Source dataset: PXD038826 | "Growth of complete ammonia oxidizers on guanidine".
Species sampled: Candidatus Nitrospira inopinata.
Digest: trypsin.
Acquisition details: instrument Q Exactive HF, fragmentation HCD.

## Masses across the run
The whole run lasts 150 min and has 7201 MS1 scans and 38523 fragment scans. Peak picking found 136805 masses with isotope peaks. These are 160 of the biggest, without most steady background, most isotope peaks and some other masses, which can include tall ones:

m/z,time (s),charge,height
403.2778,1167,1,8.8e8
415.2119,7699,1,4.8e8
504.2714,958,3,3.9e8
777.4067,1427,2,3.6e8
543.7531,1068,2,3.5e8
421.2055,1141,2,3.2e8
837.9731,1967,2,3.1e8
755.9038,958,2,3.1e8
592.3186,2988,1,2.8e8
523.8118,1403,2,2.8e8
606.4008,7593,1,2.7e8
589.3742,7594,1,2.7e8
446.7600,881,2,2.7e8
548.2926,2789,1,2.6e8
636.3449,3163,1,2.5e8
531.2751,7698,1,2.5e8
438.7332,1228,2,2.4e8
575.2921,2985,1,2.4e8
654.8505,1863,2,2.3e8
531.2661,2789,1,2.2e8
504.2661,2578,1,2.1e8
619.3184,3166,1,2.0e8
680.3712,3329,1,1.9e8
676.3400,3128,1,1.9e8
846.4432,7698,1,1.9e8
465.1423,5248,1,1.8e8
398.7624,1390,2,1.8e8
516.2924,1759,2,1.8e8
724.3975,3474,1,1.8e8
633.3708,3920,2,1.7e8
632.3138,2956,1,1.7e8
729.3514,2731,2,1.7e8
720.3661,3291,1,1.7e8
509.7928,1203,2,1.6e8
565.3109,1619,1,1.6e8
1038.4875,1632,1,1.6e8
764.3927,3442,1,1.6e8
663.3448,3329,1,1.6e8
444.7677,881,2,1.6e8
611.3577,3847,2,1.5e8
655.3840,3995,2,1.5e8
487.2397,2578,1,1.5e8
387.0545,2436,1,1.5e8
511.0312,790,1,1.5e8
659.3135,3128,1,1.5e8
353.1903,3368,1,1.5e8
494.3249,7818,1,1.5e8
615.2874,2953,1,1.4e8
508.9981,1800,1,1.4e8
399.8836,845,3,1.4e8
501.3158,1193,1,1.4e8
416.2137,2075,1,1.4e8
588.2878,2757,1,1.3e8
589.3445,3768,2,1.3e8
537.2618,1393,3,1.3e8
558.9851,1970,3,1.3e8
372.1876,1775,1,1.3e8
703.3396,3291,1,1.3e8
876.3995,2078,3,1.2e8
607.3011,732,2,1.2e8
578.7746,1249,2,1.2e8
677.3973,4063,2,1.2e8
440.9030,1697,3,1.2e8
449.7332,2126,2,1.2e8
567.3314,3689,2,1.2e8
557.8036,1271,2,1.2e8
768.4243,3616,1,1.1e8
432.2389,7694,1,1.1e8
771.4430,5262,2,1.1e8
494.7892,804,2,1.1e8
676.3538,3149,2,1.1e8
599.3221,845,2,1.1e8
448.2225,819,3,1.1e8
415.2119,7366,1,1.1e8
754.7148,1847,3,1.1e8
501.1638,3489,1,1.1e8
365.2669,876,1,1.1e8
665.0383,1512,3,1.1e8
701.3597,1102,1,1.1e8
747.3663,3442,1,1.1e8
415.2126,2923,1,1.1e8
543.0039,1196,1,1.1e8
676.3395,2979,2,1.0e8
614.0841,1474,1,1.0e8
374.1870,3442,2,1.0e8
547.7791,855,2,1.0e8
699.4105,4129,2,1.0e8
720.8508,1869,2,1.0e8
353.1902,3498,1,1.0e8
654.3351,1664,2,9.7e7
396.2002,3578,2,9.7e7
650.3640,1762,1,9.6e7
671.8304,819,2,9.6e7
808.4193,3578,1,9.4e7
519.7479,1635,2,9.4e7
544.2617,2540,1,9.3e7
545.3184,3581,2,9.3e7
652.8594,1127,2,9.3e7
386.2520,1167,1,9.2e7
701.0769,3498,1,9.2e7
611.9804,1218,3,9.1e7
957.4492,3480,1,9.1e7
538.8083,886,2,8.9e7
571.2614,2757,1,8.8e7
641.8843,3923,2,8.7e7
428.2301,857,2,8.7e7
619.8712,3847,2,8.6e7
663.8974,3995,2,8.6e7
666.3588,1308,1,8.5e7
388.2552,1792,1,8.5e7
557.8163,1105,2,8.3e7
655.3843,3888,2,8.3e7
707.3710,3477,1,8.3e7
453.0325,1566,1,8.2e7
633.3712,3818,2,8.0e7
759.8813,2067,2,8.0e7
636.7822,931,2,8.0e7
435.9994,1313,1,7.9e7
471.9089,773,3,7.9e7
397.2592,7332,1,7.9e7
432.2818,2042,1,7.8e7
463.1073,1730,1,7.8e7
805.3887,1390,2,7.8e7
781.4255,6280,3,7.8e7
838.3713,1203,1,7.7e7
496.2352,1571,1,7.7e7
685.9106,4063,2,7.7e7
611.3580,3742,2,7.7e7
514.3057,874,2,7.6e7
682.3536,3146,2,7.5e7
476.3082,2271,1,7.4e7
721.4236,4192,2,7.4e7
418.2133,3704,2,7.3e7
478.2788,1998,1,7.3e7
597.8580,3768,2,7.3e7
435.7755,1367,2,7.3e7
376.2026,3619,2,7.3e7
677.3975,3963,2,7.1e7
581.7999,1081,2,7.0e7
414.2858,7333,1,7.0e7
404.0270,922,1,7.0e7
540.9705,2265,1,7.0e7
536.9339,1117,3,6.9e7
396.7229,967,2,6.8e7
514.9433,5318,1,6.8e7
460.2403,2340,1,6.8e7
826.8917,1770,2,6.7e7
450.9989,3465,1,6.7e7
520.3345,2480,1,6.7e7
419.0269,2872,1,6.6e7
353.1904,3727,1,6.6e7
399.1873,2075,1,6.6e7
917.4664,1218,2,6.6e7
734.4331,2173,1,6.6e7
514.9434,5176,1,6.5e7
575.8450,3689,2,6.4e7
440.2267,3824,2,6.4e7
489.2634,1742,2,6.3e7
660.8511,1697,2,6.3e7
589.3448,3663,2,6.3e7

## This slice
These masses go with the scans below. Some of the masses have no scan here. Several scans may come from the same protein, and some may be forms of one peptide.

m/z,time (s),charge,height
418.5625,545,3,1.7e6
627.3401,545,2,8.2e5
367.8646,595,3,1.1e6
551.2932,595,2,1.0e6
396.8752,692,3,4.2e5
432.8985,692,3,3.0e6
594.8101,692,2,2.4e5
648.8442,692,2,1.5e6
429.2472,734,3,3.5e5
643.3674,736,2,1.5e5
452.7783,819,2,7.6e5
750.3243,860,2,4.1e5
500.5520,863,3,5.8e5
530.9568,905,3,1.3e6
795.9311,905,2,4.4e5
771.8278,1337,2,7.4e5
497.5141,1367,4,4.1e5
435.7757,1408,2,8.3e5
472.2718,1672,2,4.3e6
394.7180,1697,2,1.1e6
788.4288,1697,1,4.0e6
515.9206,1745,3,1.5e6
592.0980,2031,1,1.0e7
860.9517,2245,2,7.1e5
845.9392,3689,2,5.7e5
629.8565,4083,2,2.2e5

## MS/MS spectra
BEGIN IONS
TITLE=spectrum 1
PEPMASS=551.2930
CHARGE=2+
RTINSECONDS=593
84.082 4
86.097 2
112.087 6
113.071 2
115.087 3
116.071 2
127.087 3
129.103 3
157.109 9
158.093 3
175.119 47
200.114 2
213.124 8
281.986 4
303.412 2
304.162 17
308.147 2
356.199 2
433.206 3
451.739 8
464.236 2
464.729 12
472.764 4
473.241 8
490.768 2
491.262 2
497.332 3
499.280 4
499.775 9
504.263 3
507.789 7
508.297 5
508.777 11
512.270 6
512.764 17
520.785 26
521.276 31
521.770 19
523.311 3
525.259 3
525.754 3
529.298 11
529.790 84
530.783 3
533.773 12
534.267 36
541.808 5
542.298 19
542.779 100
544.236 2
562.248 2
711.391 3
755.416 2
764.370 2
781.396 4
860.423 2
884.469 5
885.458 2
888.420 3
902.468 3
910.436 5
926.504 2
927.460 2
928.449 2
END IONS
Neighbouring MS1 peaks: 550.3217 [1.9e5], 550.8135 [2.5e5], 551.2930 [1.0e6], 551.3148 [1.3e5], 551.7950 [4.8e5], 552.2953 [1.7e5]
Fragment ions: 175.119 y1 +R, 304.162 y2 +E, 433.206 y3 +E, 562.248 y4 +E, 902.468 y7 +IAR, 451.739 y7(2+), 200.114 b1 +(carb)-R, 927.460 b7, 464.236 b7(2+), 157.109 y1-18, 158.093 y1-17, 544.236 y4-18, 523.311 b4-17, 781.396 b6-17, 910.436 b7-17, 542.779 parent-17(2+), 86.097 imm(L/I), 112.087 imm(R-17)
Best match: (carb)-RIAREEER, fairly high

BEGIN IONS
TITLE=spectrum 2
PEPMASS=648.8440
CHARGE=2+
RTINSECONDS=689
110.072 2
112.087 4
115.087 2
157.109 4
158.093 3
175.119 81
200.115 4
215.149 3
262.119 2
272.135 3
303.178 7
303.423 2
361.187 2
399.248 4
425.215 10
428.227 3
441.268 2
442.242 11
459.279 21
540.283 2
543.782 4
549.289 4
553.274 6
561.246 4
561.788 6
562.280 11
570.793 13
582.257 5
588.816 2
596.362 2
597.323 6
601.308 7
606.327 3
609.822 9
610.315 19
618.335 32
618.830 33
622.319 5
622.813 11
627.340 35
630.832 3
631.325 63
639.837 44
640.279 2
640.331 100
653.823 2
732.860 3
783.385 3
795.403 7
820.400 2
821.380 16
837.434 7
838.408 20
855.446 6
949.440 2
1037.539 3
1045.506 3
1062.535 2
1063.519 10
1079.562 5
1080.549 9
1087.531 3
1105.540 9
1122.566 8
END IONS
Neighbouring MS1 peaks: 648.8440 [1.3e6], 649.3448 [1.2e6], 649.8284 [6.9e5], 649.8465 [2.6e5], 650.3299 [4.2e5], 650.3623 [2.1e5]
Fragment ions: 175.119 y1 +R, 459.279 y3 +QR, 855.446 y7, 428.227 y7(2+), 549.289 y9(2+) +IE, 200.115 b1 +(carb)-R, 442.242 b3 +IE, 838.408 b7, 1122.566 b9 +QR, 561.788 b9(2+), 157.109 y1-18, 158.093 y1-17, 441.268 y3-18, 837.434 y7-18, 1079.562 y9-18, 1080.549 y9-17, 540.283 y9-18(2+), 425.215 b3-17, 820.400 b7-18, 821.380 b7-17, 949.440 b8-17, 1105.540 b9-17, 553.274 b9-17(2+), 639.837 parent-18(2+), 640.331 parent-17(2+), 112.087 imm(R-17)
Best match: (carb)-RIEPSPDQRR, very low

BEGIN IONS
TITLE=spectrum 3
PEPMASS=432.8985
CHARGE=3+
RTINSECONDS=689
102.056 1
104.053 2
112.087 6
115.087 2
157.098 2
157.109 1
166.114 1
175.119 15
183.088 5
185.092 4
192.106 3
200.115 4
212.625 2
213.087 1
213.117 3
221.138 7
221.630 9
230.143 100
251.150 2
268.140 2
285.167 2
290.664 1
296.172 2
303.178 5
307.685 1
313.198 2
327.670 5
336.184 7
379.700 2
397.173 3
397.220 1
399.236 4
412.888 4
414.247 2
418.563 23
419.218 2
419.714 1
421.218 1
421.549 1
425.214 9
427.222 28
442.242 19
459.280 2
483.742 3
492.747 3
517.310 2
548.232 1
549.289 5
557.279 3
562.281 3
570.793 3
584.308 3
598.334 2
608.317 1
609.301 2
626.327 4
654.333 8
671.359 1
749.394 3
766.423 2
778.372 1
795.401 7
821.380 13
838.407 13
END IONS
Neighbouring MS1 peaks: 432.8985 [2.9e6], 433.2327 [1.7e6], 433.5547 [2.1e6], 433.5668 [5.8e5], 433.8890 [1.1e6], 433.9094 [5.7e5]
Fragment ions: 175.119 y1 +R, 166.114 y2(2+) +R, 459.280 y3 +Q, 230.143 y3(2+), 671.359 y5 +PD, 336.184 y5(2+), 379.700 y6(2+) +S, 492.747 y8(2+) +EP, 549.289 y9(2+) +I, 200.115 b1 +(carb)-R, 313.198 b2 +I, 442.242 b3 +E, 626.327 b5 +PS, 838.407 b7 +PD, 483.742 b8(2+) +Q, 157.109 y1-18, 221.630 y3-17(2+), 557.279 y4-17, 654.333 y5-17, 327.670 y5-17(2+), 419.218 y7-18(2+), 296.172 b2-17, 425.214 b3-17, 608.317 b5-18, 609.301 b5-17, 821.380 b7-17, 414.247 a3, 598.334 a5, 427.222 parent-17(3+), 157.098 internal-PS-28, 185.092 internal-PS, 213.087 internal-PD, 285.167 internal-QR, 397.173 internal-PSPD, 102.056 imm(E), 112.087 imm(R-17)
Best match: (carb)-RIEPSPDQRR, fairly high

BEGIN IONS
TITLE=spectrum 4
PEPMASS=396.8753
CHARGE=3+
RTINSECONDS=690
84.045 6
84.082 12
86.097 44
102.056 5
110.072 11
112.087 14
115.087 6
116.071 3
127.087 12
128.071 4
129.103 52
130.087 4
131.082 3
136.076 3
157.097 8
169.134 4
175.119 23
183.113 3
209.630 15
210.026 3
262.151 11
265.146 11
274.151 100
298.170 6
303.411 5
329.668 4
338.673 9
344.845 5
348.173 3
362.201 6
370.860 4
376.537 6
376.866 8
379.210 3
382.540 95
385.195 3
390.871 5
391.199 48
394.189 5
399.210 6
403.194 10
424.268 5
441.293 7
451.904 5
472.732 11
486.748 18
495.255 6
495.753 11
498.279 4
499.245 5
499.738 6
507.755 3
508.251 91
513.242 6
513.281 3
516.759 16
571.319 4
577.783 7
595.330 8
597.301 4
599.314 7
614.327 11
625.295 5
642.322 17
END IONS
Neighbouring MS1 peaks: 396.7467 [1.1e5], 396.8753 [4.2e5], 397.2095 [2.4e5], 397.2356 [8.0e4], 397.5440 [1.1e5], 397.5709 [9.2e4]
Fragment ions: 175.119 y1 +R, 262.151 y2 +S, 209.630 y3(2+) +R, 274.151 y4(2+) +E, 338.673 y5(2+) +E, 403.194 y6(2+) +E, 516.759 y8(2+) +AR, 344.845 y8(3+), 157.097 b1 +(carb)-I, 513.281 b4 +ARE, 642.322 b5 +E, 507.755 b8(2+) +ERS, 265.146 y4-18(2+), 329.668 y5-18(2+), 394.189 y6-18(2+), 472.732 y7-17(2+), 508.251 y8-17(2+), 625.295 b5-17, 499.245 b8-17(2+), 129.103 a1, 614.327 a5, 390.871 parent-18(3+), 391.199 parent-17(3+), 84.045 imm(E-18), 86.097 imm(L/I), 102.056 imm(E), 112.087 imm(R-17)
Best match: (carb)-IAREEERSR, fairly high

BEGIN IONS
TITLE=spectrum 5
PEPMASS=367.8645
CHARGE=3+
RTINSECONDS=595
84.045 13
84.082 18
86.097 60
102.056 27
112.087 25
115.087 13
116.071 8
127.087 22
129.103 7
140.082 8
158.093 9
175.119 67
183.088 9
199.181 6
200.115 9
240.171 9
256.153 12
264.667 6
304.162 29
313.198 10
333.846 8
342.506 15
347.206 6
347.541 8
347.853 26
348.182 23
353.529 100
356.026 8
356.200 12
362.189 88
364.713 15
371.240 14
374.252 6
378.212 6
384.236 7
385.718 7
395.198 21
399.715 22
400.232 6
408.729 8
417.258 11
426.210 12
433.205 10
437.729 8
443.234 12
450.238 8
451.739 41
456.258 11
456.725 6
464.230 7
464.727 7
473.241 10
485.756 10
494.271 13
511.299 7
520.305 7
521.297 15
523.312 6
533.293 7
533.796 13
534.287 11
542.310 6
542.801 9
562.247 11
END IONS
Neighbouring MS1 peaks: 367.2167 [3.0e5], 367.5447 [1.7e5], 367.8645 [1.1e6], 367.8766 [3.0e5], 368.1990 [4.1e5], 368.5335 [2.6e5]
The same neutral mass as scan 1, in a different charge state and at about the same time. Recurring here: scan 1's b1, y1, y2, y3, y4 and y7(2+).
Fragment ions: 175.119 y1 +R, 304.162 y2 +E, 433.205 y3 +E, 562.247 y4 +E, 395.198 y6(2+) +AR, 451.739 y7(2+) +I, 200.115 b1 +(carb)-R, 313.198 b2 +I, 384.236 b3 +A, 399.715 b6(2+) +REE, 158.093 y1-17, 523.312 b4-17, 362.189 parent-17(3+), 84.045 imm(E-18), 86.097 imm(L/I), 102.056 imm(E), 112.087 imm(R-17)
Best match: (carb)-RIAREEER, fairly high

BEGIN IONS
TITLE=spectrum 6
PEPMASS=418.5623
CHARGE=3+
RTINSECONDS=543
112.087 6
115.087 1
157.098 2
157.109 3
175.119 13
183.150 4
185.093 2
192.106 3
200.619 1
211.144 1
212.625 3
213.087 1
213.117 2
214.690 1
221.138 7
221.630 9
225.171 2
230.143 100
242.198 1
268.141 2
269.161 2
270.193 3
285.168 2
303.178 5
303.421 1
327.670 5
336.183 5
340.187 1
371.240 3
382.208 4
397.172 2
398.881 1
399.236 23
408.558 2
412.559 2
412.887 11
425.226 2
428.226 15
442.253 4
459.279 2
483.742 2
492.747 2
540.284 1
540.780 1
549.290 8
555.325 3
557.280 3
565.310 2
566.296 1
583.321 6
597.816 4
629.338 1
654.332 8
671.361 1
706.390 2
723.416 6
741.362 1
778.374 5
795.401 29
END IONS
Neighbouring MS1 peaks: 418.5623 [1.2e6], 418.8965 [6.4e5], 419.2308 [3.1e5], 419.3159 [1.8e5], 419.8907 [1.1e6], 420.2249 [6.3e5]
Relative to scan 3, this peptide measures about 43.01 Da lighter. Recurring here: scan 3's y1, y3, y3(2+), y5, y5(2+), y8(2+) and y9(2+). Shifted by that mass: scan 3's b2 to 270.193, b3 to 399.236, b5 to 583.321, b7 to 795.401.
Fragment ions: 175.119 y1 +R, 459.279 y3 +QR, 230.143 y3(2+), 671.361 y5 +PD, 336.183 y5(2+), 428.226 y7(2+) +PS, 492.747 y8(2+) +E, 549.290 y9(2+) +I, 270.193 b2 +RI, 399.236 b3 +E, 583.321 b5 +PS, 795.401 b7 +PD, 540.284 b9(2+) +QR, 157.109 y1-18, 442.253 y3-17, 221.630 y3-17(2+), 557.280 y4-17, 654.332 y5-17, 327.670 y5-17(2+), 741.362 y6-17, 483.742 y8-18(2+), 540.780 y9-17(2+), 382.208 b3-17, 565.310 b5-18, 566.296 b5-17, 778.374 b7-17, 242.198 a2, 371.240 a3, 555.325 a5, 412.559 parent-18(3+), 412.887 parent-17(3+), 157.098 internal-PS-28, 185.093 internal-PS, 213.087 internal-PD, 285.168 internal-QR, 340.187 internal-IEP, 397.172 internal-PSPD, 112.087 imm(R-17)
Best match: RIEPSPDQRR, high

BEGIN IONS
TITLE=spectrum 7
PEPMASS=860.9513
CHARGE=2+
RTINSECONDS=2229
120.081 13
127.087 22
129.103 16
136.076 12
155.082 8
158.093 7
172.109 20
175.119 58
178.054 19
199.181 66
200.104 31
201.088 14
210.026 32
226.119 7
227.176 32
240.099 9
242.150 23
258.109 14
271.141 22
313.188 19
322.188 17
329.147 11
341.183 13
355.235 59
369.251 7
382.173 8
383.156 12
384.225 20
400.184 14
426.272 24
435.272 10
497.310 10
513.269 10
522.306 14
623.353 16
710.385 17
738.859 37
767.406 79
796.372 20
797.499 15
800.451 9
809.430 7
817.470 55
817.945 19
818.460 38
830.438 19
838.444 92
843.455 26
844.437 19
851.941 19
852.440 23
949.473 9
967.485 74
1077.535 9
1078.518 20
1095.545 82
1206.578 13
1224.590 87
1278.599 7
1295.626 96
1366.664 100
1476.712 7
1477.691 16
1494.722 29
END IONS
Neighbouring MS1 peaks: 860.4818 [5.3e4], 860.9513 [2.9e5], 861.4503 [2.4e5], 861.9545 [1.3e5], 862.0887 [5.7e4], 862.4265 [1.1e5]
Fragment ions: 175.119 y1 +R, 322.188 y2 +F, 435.272 y3 +L, 522.306 y4 +S, 623.353 y5 +T, 710.385 y6 +S, 767.406 y7 +G, 838.444 y8 +A, 967.485 y9 +E, 1095.545 y10 +Q, 1224.590 y11 +E, 1295.626 y12 +A, 1366.664 y13 +A, 1494.722 y14 +Q, 227.176 b2 +II, 355.235 b3 +Q, 426.272 b4 +A, 497.310 b5 +A, 158.093 y1-17, 949.473 y9-18, 1077.535 y10-18, 1078.518 y10-17, 1206.578 y11-18, 1278.599 y12-17, 1476.712 y14-18, 1477.691 y14-17, 738.859 y14-18(2+), 199.181 a2, 851.941 parent-18(2+), 852.440 parent-17(2+), 172.109 internal-QA-28, 200.104 internal-QA, 201.088 internal-AE, 240.099 internal-EQ-18, 242.150 internal-IQ, 258.109 internal-EQ, 271.141 internal-QAA, 313.188 internal-IQA, 329.147 internal-AEQ, 384.225 internal-IQAA, 400.184 internal-QAAE, 120.081 imm(F)
Best match: IIQAAEQEAGSTSLFR, high

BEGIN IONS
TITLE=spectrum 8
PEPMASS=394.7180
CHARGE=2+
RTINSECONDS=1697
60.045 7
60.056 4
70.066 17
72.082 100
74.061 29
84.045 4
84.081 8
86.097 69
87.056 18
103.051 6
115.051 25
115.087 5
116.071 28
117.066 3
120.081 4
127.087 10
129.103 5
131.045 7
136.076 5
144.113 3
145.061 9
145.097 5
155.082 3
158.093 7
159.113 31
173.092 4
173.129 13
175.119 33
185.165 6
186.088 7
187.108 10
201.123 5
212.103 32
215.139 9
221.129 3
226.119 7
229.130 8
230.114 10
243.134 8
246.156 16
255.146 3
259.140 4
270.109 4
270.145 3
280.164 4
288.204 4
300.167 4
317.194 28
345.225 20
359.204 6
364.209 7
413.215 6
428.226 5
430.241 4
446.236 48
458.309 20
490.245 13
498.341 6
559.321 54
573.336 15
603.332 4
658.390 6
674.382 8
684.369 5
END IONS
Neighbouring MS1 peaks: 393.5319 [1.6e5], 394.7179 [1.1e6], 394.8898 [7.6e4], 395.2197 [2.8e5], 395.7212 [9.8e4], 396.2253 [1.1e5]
Fragment ions: 175.119 y1 +R, 246.156 y2 +A, 345.225 y3 +V, 458.309 y4 +L, 573.336 y5 +D, 674.382 y6 +T, 115.051 b1 +(carb)-A, 158.093 y1-17, 229.130 y2-17, 87.056 a1, 72.082 imm(V), 74.061 imm(T), 86.097 imm(L/I)
Best match: (carb)-ATDLVAR, fairly high

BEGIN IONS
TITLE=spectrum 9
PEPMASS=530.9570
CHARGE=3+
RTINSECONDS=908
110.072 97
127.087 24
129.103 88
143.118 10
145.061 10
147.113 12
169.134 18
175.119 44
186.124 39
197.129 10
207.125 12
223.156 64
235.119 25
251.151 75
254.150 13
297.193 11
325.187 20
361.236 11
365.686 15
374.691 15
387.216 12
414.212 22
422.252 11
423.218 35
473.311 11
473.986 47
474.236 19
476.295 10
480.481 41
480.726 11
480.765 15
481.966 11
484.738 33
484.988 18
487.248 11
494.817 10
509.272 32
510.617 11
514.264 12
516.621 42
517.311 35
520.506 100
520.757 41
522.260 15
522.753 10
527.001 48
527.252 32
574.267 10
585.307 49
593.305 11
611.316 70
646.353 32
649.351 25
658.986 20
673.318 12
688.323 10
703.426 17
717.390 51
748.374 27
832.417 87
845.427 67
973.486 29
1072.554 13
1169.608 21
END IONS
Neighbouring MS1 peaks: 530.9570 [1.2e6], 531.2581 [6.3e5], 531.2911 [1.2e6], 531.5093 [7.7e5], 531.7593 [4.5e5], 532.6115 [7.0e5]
Fragment ions: 175.119 y1 +R, 611.316 y5, 748.374 y6 +H, 374.691 y6(2+), 845.427 y7 +P, 423.218 y7(2+), 973.486 y9 +GA, 487.248 y9(2+), 1072.554 y10 +V, 1169.608 y11 +P, 585.307 y11(2+), 251.151 b2 +HL, 422.252 b3 +K(carb), 593.305 y5-18, 365.686 y6-18(2+), 414.212 y7-18(2+), 223.156 a2, 254.150 internal-PVG, 325.187 internal-PVGA, 110.072 imm(H)
Best match: HLK(carb)PVGAPHTATYR, medium; alternatively (carb)-HLKPVGAPHTATYR, very low

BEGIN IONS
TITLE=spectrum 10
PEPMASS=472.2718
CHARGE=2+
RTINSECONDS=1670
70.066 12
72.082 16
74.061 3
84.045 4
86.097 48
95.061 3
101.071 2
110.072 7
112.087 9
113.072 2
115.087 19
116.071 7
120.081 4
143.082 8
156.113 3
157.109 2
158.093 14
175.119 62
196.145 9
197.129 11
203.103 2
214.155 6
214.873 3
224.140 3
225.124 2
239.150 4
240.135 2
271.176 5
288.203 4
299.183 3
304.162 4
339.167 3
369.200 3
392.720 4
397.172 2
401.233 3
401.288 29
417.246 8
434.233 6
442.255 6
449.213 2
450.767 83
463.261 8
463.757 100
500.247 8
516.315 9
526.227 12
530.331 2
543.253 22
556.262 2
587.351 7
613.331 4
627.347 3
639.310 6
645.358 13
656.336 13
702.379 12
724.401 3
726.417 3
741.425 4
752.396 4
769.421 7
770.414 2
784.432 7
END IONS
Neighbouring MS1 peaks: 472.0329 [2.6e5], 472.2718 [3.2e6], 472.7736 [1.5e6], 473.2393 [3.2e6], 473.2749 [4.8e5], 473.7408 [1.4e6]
Fragment ions: 175.119 y1 +R, 288.203 y2 +L, 401.288 y3 +L, 516.315 y4 +D, 645.358 y5 +E, 401.233 y6(2+) +R, 143.082 b1 +(carb)-V, 299.183 b2 +R, 543.253 b4 +ED, 656.336 b5 +L, 769.421 b6 +L, 157.109 y1-18, 158.093 y1-17, 271.176 y2-17, 627.347 y5-18, 784.432 y6-17, 392.720 y6-17(2+), 526.227 b4-17, 639.310 b5-17, 752.396 b6-17, 115.087 a1, 741.425 a6, 463.261 parent-18(2+), 463.757 parent-17(2+), 72.082 imm(V), 84.045 imm(E-18), 86.097 imm(L/I), 112.087 imm(R-17)
Best match: (carb)-VREDLLR, fairly high

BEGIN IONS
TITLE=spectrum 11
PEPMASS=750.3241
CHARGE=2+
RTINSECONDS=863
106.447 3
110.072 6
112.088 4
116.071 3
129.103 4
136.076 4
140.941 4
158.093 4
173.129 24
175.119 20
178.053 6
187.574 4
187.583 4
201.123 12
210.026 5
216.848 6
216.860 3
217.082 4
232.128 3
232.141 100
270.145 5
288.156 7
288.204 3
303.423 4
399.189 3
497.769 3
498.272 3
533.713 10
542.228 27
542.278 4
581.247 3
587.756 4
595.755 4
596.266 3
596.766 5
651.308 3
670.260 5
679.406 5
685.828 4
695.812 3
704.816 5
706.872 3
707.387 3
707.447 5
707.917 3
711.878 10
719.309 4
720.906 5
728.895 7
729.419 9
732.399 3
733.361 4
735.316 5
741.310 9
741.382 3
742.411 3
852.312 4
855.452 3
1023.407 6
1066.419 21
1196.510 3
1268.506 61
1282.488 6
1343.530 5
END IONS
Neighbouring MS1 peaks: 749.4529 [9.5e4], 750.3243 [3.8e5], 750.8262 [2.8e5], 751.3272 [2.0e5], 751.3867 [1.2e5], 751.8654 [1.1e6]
Fragment ions: 175.119 y1 +R, 232.141 y2 +G, 670.260 y5 +YC(cam)D, 542.228 y8(2+) +PC(cam)R, 201.123 b2 +SL, 288.156 b3 +S, 1268.506 b10, 158.093 y1-17, 1066.419 y8-17, 533.713 y8-17(2+), 1282.488 y10-17, 270.145 b3-18, 399.189 b4-18, 173.129 a2, 217.082 internal-SE, 852.312 internal-PC(cam)RYC(cam)D, 112.088 imm(R-17), 136.076 imm(Y)
Best match: SLSEPC(cam)RYC(cam)DGR, fairly high

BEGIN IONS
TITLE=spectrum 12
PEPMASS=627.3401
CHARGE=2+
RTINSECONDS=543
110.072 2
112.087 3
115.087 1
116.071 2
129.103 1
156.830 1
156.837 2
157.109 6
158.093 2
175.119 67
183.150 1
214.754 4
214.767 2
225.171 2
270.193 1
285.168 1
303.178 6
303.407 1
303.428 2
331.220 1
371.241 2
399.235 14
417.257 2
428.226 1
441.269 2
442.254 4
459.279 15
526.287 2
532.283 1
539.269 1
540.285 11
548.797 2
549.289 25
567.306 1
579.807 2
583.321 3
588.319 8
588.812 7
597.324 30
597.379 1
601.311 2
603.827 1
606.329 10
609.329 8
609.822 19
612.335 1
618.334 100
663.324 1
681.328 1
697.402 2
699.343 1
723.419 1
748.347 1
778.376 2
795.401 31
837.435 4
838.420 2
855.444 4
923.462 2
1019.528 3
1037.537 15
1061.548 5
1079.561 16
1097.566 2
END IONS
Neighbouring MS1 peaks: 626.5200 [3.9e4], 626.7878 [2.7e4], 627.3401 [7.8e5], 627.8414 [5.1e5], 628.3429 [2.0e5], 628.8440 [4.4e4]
Same neutral mass as scan 6, in a different charge state and at about the same time. Shared peaks include scan 6's b3, b5, b7, b9(2+), y1, y3, y7(2+) and y9(2+).
Fragment ions: 175.119 y1 +R, 331.220 y2 +R, 459.279 y3 +Q, 855.444 y7, 428.226 y7(2+), 1097.566 y9 +IE, 549.289 y9(2+), 270.193 b2 +RI, 399.235 b3 +E, 583.321 b5 +PS, 795.401 b7 +PD, 923.462 b8 +Q, 1079.561 b9 +R, 540.285 b9(2+), 157.109 y1-18, 158.093 y1-17, 441.269 y3-18, 442.254 y3-17, 837.435 y7-18, 838.420 y7-17, 778.376 b7-17, 1061.548 b9-18, 371.241 a3, 618.334 parent-18(2+), 285.168 internal-QR, 681.328 internal-PSPDQR, 112.087 imm(R-17)
Best match: RIEPSPDQRR, high

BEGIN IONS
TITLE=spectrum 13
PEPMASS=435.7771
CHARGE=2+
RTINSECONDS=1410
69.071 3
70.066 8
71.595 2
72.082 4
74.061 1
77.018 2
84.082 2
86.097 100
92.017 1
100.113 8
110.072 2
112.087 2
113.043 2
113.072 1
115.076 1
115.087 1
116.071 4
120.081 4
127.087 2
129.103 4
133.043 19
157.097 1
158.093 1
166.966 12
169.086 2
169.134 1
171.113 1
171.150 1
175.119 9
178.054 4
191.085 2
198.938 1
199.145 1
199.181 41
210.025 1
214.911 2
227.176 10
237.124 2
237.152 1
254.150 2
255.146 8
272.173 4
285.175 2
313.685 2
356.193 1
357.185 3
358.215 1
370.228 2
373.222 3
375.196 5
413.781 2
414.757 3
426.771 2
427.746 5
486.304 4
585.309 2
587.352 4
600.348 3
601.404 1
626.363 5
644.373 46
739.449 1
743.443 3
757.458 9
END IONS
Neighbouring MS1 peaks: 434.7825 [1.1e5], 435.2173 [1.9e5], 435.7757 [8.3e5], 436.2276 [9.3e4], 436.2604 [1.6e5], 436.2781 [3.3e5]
Fragment ions: 175.119 y1 +R, 272.173 y2 +P, 373.222 y3 +T, 486.304 y4 +L, 587.352 y5 +T, 644.373 y6 +G, 757.458 y7 +L, 227.176 b2 +IL, 158.093 y1-17, 255.146 y2-17, 356.193 y3-17, 285.175 y5-18(2+), 626.363 y6-18, 313.685 y6-18(2+), 739.449 y7-18, 370.228 y7-18(2+), 199.181 a2, 426.771 parent-18(2+), 171.113 internal-LG, 70.066 imm(P), 74.061 imm(T), 86.097 imm(L/I), 112.087 imm(R-17)
Best match: ILGTLTPR, high

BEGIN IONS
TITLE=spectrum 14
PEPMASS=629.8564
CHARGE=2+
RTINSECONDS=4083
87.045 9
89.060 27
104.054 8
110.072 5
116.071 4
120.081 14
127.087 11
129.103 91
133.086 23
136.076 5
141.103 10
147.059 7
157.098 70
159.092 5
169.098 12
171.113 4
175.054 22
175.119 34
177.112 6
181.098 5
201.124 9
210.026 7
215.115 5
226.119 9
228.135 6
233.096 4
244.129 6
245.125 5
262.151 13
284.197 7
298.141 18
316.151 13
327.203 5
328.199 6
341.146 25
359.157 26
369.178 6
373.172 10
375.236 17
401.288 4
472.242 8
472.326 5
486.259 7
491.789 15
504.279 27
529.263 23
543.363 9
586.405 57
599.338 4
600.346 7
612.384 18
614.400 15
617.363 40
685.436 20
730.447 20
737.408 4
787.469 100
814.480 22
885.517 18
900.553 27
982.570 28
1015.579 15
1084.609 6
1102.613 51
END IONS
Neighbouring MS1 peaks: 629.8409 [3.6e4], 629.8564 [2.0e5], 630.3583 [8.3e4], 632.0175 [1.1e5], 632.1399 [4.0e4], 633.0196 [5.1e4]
Fragment ions: 175.119 y1 +R, 262.151 y2 +S, 375.236 y3 +I, 504.279 y4 +E, 617.363 y5 +I, 730.447 y6 +L, 787.469 y7 +G, 900.553 y8 +L, 1015.579 y9 +D, 1102.613 y10 +S, 157.098 b1 +(carb)-I, 244.129 b2 +S, 359.157 b3 +D, 472.242 b4 +L, 529.263 b5 +G, 245.125 y2-17, 226.119 b2-18, 341.146 b3-18, 129.103 a1, 171.113 internal-LG, 201.124 internal-IS, 284.197 internal-LGL, 298.141 internal-SDL-18, 316.151 internal-SDL, 373.172 internal-SDLG
Best match: (carb)-ISDLGLIEISR, fairly high

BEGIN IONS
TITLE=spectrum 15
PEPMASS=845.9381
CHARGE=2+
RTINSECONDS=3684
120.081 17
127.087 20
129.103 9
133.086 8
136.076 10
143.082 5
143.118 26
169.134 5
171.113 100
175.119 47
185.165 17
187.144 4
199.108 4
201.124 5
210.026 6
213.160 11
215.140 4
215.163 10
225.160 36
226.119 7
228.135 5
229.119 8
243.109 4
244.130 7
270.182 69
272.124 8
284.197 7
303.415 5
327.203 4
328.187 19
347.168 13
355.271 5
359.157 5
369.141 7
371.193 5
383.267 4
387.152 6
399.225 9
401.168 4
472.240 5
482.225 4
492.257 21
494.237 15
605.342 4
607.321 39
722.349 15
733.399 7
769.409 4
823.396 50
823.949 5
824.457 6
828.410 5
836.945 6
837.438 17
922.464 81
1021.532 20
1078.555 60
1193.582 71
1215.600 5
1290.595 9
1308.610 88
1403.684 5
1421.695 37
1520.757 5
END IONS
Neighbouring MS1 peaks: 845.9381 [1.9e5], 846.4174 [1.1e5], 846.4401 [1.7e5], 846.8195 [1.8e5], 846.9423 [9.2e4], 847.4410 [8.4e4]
Fragment ions: 175.119 y1 +R, 347.168 y3 +GD, 494.237 y4 +F, 607.321 y5 +L, 722.349 y6 +D, 823.396 y7 +T, 922.464 y8 +V, 1021.532 y9 +V, 1078.555 y10 +G, 1193.582 y11 +N(deam), 1308.610 y12 +D, 1421.695 y13 +L, 1520.757 y14 +V, 171.113 b2 +VA, 270.182 b3 +V, 383.267 b4 +L, 769.409 b8, 1290.595 y12-18, 1403.684 y13-18, 143.118 a2, 355.271 a4, 185.165 internal-VL-28, 201.124 internal-VT, 213.160 internal-VL, 229.119 internal-LD, 272.124 internal-N(deam)GV, 284.197 internal-AVL, 328.187 internal-VLD, 371.193 internal-N(deam)GVV, 387.152 internal-DN(deam)GV, 399.225 internal-AVLD, 401.168 internal-LDN(deam)G, 120.081 imm(F)
Best match: VAVLDN(deam)GVVTDLFGDR, high

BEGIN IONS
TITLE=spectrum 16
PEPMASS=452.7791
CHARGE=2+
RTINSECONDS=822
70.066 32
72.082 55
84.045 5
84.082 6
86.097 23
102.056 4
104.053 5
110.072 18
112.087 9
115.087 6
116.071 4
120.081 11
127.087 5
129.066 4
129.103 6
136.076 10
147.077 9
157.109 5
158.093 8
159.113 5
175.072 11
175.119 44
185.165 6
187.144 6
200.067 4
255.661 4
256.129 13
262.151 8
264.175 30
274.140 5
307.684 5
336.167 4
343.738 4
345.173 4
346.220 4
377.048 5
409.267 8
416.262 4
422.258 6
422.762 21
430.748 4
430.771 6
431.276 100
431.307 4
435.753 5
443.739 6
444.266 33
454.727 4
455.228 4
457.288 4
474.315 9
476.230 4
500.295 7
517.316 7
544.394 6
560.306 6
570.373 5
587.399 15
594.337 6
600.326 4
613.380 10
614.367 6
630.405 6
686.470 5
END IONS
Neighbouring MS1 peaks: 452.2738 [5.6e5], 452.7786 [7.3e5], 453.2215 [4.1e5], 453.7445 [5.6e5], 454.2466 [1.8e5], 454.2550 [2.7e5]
Fragment ions: none made
Best match: not identified

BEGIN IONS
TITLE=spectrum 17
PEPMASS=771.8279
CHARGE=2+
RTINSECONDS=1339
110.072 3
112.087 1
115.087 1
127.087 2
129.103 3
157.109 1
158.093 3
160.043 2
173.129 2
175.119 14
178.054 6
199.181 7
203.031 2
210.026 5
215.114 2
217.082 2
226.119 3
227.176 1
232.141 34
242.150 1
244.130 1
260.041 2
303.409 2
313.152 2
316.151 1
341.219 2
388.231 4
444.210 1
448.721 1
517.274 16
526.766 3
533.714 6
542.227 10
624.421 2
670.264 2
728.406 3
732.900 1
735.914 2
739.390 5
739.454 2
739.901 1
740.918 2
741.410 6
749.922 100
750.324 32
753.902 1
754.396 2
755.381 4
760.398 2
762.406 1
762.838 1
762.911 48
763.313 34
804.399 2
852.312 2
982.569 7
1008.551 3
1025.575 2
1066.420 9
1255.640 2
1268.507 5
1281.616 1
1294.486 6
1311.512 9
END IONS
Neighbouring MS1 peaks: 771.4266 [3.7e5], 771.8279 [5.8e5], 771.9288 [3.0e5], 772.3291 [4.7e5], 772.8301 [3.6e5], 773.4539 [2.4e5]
Fragment ions: 175.119 y1 +R, 232.141 y2 +G, 670.264 y5 +YC(cam)D, 542.227 y8(2+) +PC(cam)R, 244.130 b2 +(carb)-SL, 1311.512 b10, 157.109 y1-18, 158.093 y1-17, 215.114 y2-17, 1066.420 y8-17, 533.714 y8-17(2+), 226.119 b2-18, 313.152 b3-18, 1294.486 b10-17, 763.313 parent-17(2+), 852.312 internal-PC(cam)RYC(cam)D, 112.087 imm(R-17)
Best match: (carb)-SLSEPC(cam)RYC(cam)DGR, low

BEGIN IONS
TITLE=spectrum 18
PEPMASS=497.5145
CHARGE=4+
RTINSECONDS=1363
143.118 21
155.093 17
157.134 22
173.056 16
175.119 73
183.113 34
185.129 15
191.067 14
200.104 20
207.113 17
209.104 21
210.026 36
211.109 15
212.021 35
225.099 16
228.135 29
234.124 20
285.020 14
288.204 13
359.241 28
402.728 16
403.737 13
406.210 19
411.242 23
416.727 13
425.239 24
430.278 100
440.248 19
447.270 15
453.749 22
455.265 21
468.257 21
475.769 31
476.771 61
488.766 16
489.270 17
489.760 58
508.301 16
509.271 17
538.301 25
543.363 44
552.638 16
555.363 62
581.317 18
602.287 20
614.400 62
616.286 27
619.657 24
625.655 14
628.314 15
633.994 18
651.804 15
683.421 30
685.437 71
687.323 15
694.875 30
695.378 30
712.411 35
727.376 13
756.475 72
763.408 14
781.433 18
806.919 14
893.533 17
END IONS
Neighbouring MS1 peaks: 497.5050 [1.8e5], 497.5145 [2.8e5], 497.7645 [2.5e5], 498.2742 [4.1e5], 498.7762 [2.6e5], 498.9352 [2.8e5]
Fragment ions: 175.119 y1 +R, 288.204 y2 +I, 359.241 y3 +A, 430.278 y4 +A, 543.363 y5 +I, 614.400 y6 +A, 685.437 y7 +A, 756.475 y8 +A, 893.533 y9 +H, 447.270 y9(2+), 694.875 y14(2+), 763.408 y15(2+) +H, 509.271 y15(3+), 806.919 y16(2+) +S, 228.135 b2 +LN, 616.286 b11(2+), 651.804 b12(2+) +A, 687.323 b13(2+) +A, 538.301 y11-18(2+), 211.109 b2-17, 157.134 internal-AI-28, 185.129 internal-AI, 209.104 internal-AH, 225.099 internal-SH, 695.378 y14(2+) isotope
Best match: LNFSHGTHEAHAAAIAAIR, high

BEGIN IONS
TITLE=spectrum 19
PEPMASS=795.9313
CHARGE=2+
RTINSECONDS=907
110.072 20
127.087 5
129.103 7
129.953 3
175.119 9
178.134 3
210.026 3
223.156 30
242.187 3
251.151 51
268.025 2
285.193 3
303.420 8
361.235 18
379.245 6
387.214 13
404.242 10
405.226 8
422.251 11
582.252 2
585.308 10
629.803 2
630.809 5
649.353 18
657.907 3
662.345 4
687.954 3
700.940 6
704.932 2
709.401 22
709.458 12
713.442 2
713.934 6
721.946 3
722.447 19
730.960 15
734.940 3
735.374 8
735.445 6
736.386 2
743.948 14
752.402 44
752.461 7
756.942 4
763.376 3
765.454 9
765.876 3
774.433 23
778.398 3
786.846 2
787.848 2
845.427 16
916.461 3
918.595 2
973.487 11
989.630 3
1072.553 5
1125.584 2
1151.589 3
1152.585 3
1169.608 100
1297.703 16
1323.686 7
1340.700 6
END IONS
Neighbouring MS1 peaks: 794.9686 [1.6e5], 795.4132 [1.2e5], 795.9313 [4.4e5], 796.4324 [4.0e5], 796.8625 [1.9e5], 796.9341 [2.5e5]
Fragment ions: 175.119 y1 +R, 845.427 y7, 916.461 y8 +A, 973.487 y9 +G, 1072.553 y10 +V, 1169.608 y11 +P, 585.308 y11(2+), 1340.700 y12 +K(carb), 251.151 b2 +HL, 422.251 b3 +K(carb), 1151.589 y11-18, 1152.585 y11-17, 1323.686 y12-17, 662.345 y12-17(2+), 404.242 b3-18, 405.226 b3-17, 223.156 a2, 285.193 internal-LK(carb), 110.072 imm(H)
Best match: HLK(carb)PVGAPHTATYR, medium; alternatively (carb)-HLKPVGAPHTATYR, very low

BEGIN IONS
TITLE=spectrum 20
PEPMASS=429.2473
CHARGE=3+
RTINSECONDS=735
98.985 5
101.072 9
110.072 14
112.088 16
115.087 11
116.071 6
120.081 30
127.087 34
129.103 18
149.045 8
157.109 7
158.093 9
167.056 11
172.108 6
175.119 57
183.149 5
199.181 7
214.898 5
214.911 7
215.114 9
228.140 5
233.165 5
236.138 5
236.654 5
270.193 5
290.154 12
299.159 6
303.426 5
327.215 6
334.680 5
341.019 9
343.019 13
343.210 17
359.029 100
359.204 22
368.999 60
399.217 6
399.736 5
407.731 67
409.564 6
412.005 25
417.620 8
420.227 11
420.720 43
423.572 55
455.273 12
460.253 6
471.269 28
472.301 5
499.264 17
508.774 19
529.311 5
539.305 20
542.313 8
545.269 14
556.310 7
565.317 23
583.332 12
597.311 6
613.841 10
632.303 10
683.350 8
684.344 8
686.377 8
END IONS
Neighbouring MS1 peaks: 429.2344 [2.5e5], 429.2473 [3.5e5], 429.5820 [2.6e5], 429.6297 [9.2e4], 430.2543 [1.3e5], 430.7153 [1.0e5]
Fragment ions: 175.119 y1 +R, 343.210 y3 +PA, 172.108 y3(2+), 508.774 y9(2+), 565.317 y10(2+) +L, 270.193 b2 +RL, 327.215 b3 +G, 455.273 b4 +Q, 228.140 b4(2+), 583.332 b5 +Q, 556.310 b10(2+), 157.109 y1-18, 158.093 y1-17, 539.305 y5-17, 686.377 y6-17, 127.087 b2-17(2+), 423.572 parent-17(3+), 101.072 imm(Q), 112.088 imm(R-17), 120.081 imm(F)
Best match: RLGQQFGRPAR, high

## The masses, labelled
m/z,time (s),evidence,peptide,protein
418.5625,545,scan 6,RIEPSPDQRR,rng
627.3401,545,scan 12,RIEPSPDQRR,rng
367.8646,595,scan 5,(carb)-RIAREEER,rng
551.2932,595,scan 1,(carb)-RIAREEER,rng
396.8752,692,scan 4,(carb)-IAREEERSR,rng
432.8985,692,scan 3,(carb)-RIEPSPDQRR,rng
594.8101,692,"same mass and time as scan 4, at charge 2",(carb)-IAREEERSR,rng
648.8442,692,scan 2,(carb)-RIEPSPDQRR (only a guess),"rng, if the peptide is right"
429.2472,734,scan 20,RLGQQFGRPAR,rpoD
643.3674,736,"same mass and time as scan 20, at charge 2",RLGQQFGRPAR,rpoD
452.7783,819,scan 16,not assigned,-
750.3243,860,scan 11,SLSEPC(cam)RYC(cam)DGR,rng
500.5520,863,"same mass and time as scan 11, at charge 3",SLSEPC(cam)RYC(cam)DGR,rng
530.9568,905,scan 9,HLK(carb)PVGAPHTATYR (site uncertain),Putative Universal stress protein (A0A0S4KQD8)
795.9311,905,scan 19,HLK(carb)PVGAPHTATYR (site uncertain),Putative Universal stress protein (A0A0S4KQD8)
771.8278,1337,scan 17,(carb)-SLSEPC(cam)RYC(cam)DGR (only a guess),"rng, if the peptide is right"
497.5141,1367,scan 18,LNFSHGTHEAHAAAIAAIR,pykA
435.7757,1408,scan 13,ILGTLTPR,rpoD
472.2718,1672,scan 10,(carb)-VREDLLR,rng
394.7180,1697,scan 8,(carb)-ATDLVAR,Putative Universal stress protein (A0A0S4KQD8)
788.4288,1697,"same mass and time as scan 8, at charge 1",(carb)-ATDLVAR,Putative Universal stress protein (A0A0S4KQD8)
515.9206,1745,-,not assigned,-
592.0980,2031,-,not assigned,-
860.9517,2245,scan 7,IIQAAEQEAGSTSLFR,pykA
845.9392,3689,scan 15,VAVLDN(deam)GVVTDLFGDR,rng
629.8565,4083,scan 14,(carb)-ISDLGLIEISR,rng

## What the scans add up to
- Scans 1, 3, 4, 5, 6, 10, 11, 12, 14 and 15: 7 peptides of Ribonuclease G (rng, A0A0S4KRU8, Candidatus Nitrospira). These scans cover residues 16-31, 157-166, 393-403, 406-424 and 443-452 of its 502 residues. Scans 2 and 17 may belong here too.
- Scans 7 and 18: 2 peptides of Pyruvate kinase (pykA, A0A0S4L0Q2, Candidatus Nitrospira). These scans cover residues 33-51 and 341-356 of its 484 residues.
- Scans 8, 9 and 19: 2 peptides of Putative Universal stress protein (NITINOP_0569, A0A0S4KQD8, Candidatus Nitrospira). These scans cover residues 41-54 and 220-226 of its 301 residues.
- Scans 13 and 20: 2 peptides of RNA polymerase sigma factor (rpoD, A0A0S4KSW0, Candidatus Nitrospira). These scans cover residues 279-289 and 356-363 of its 420 residues.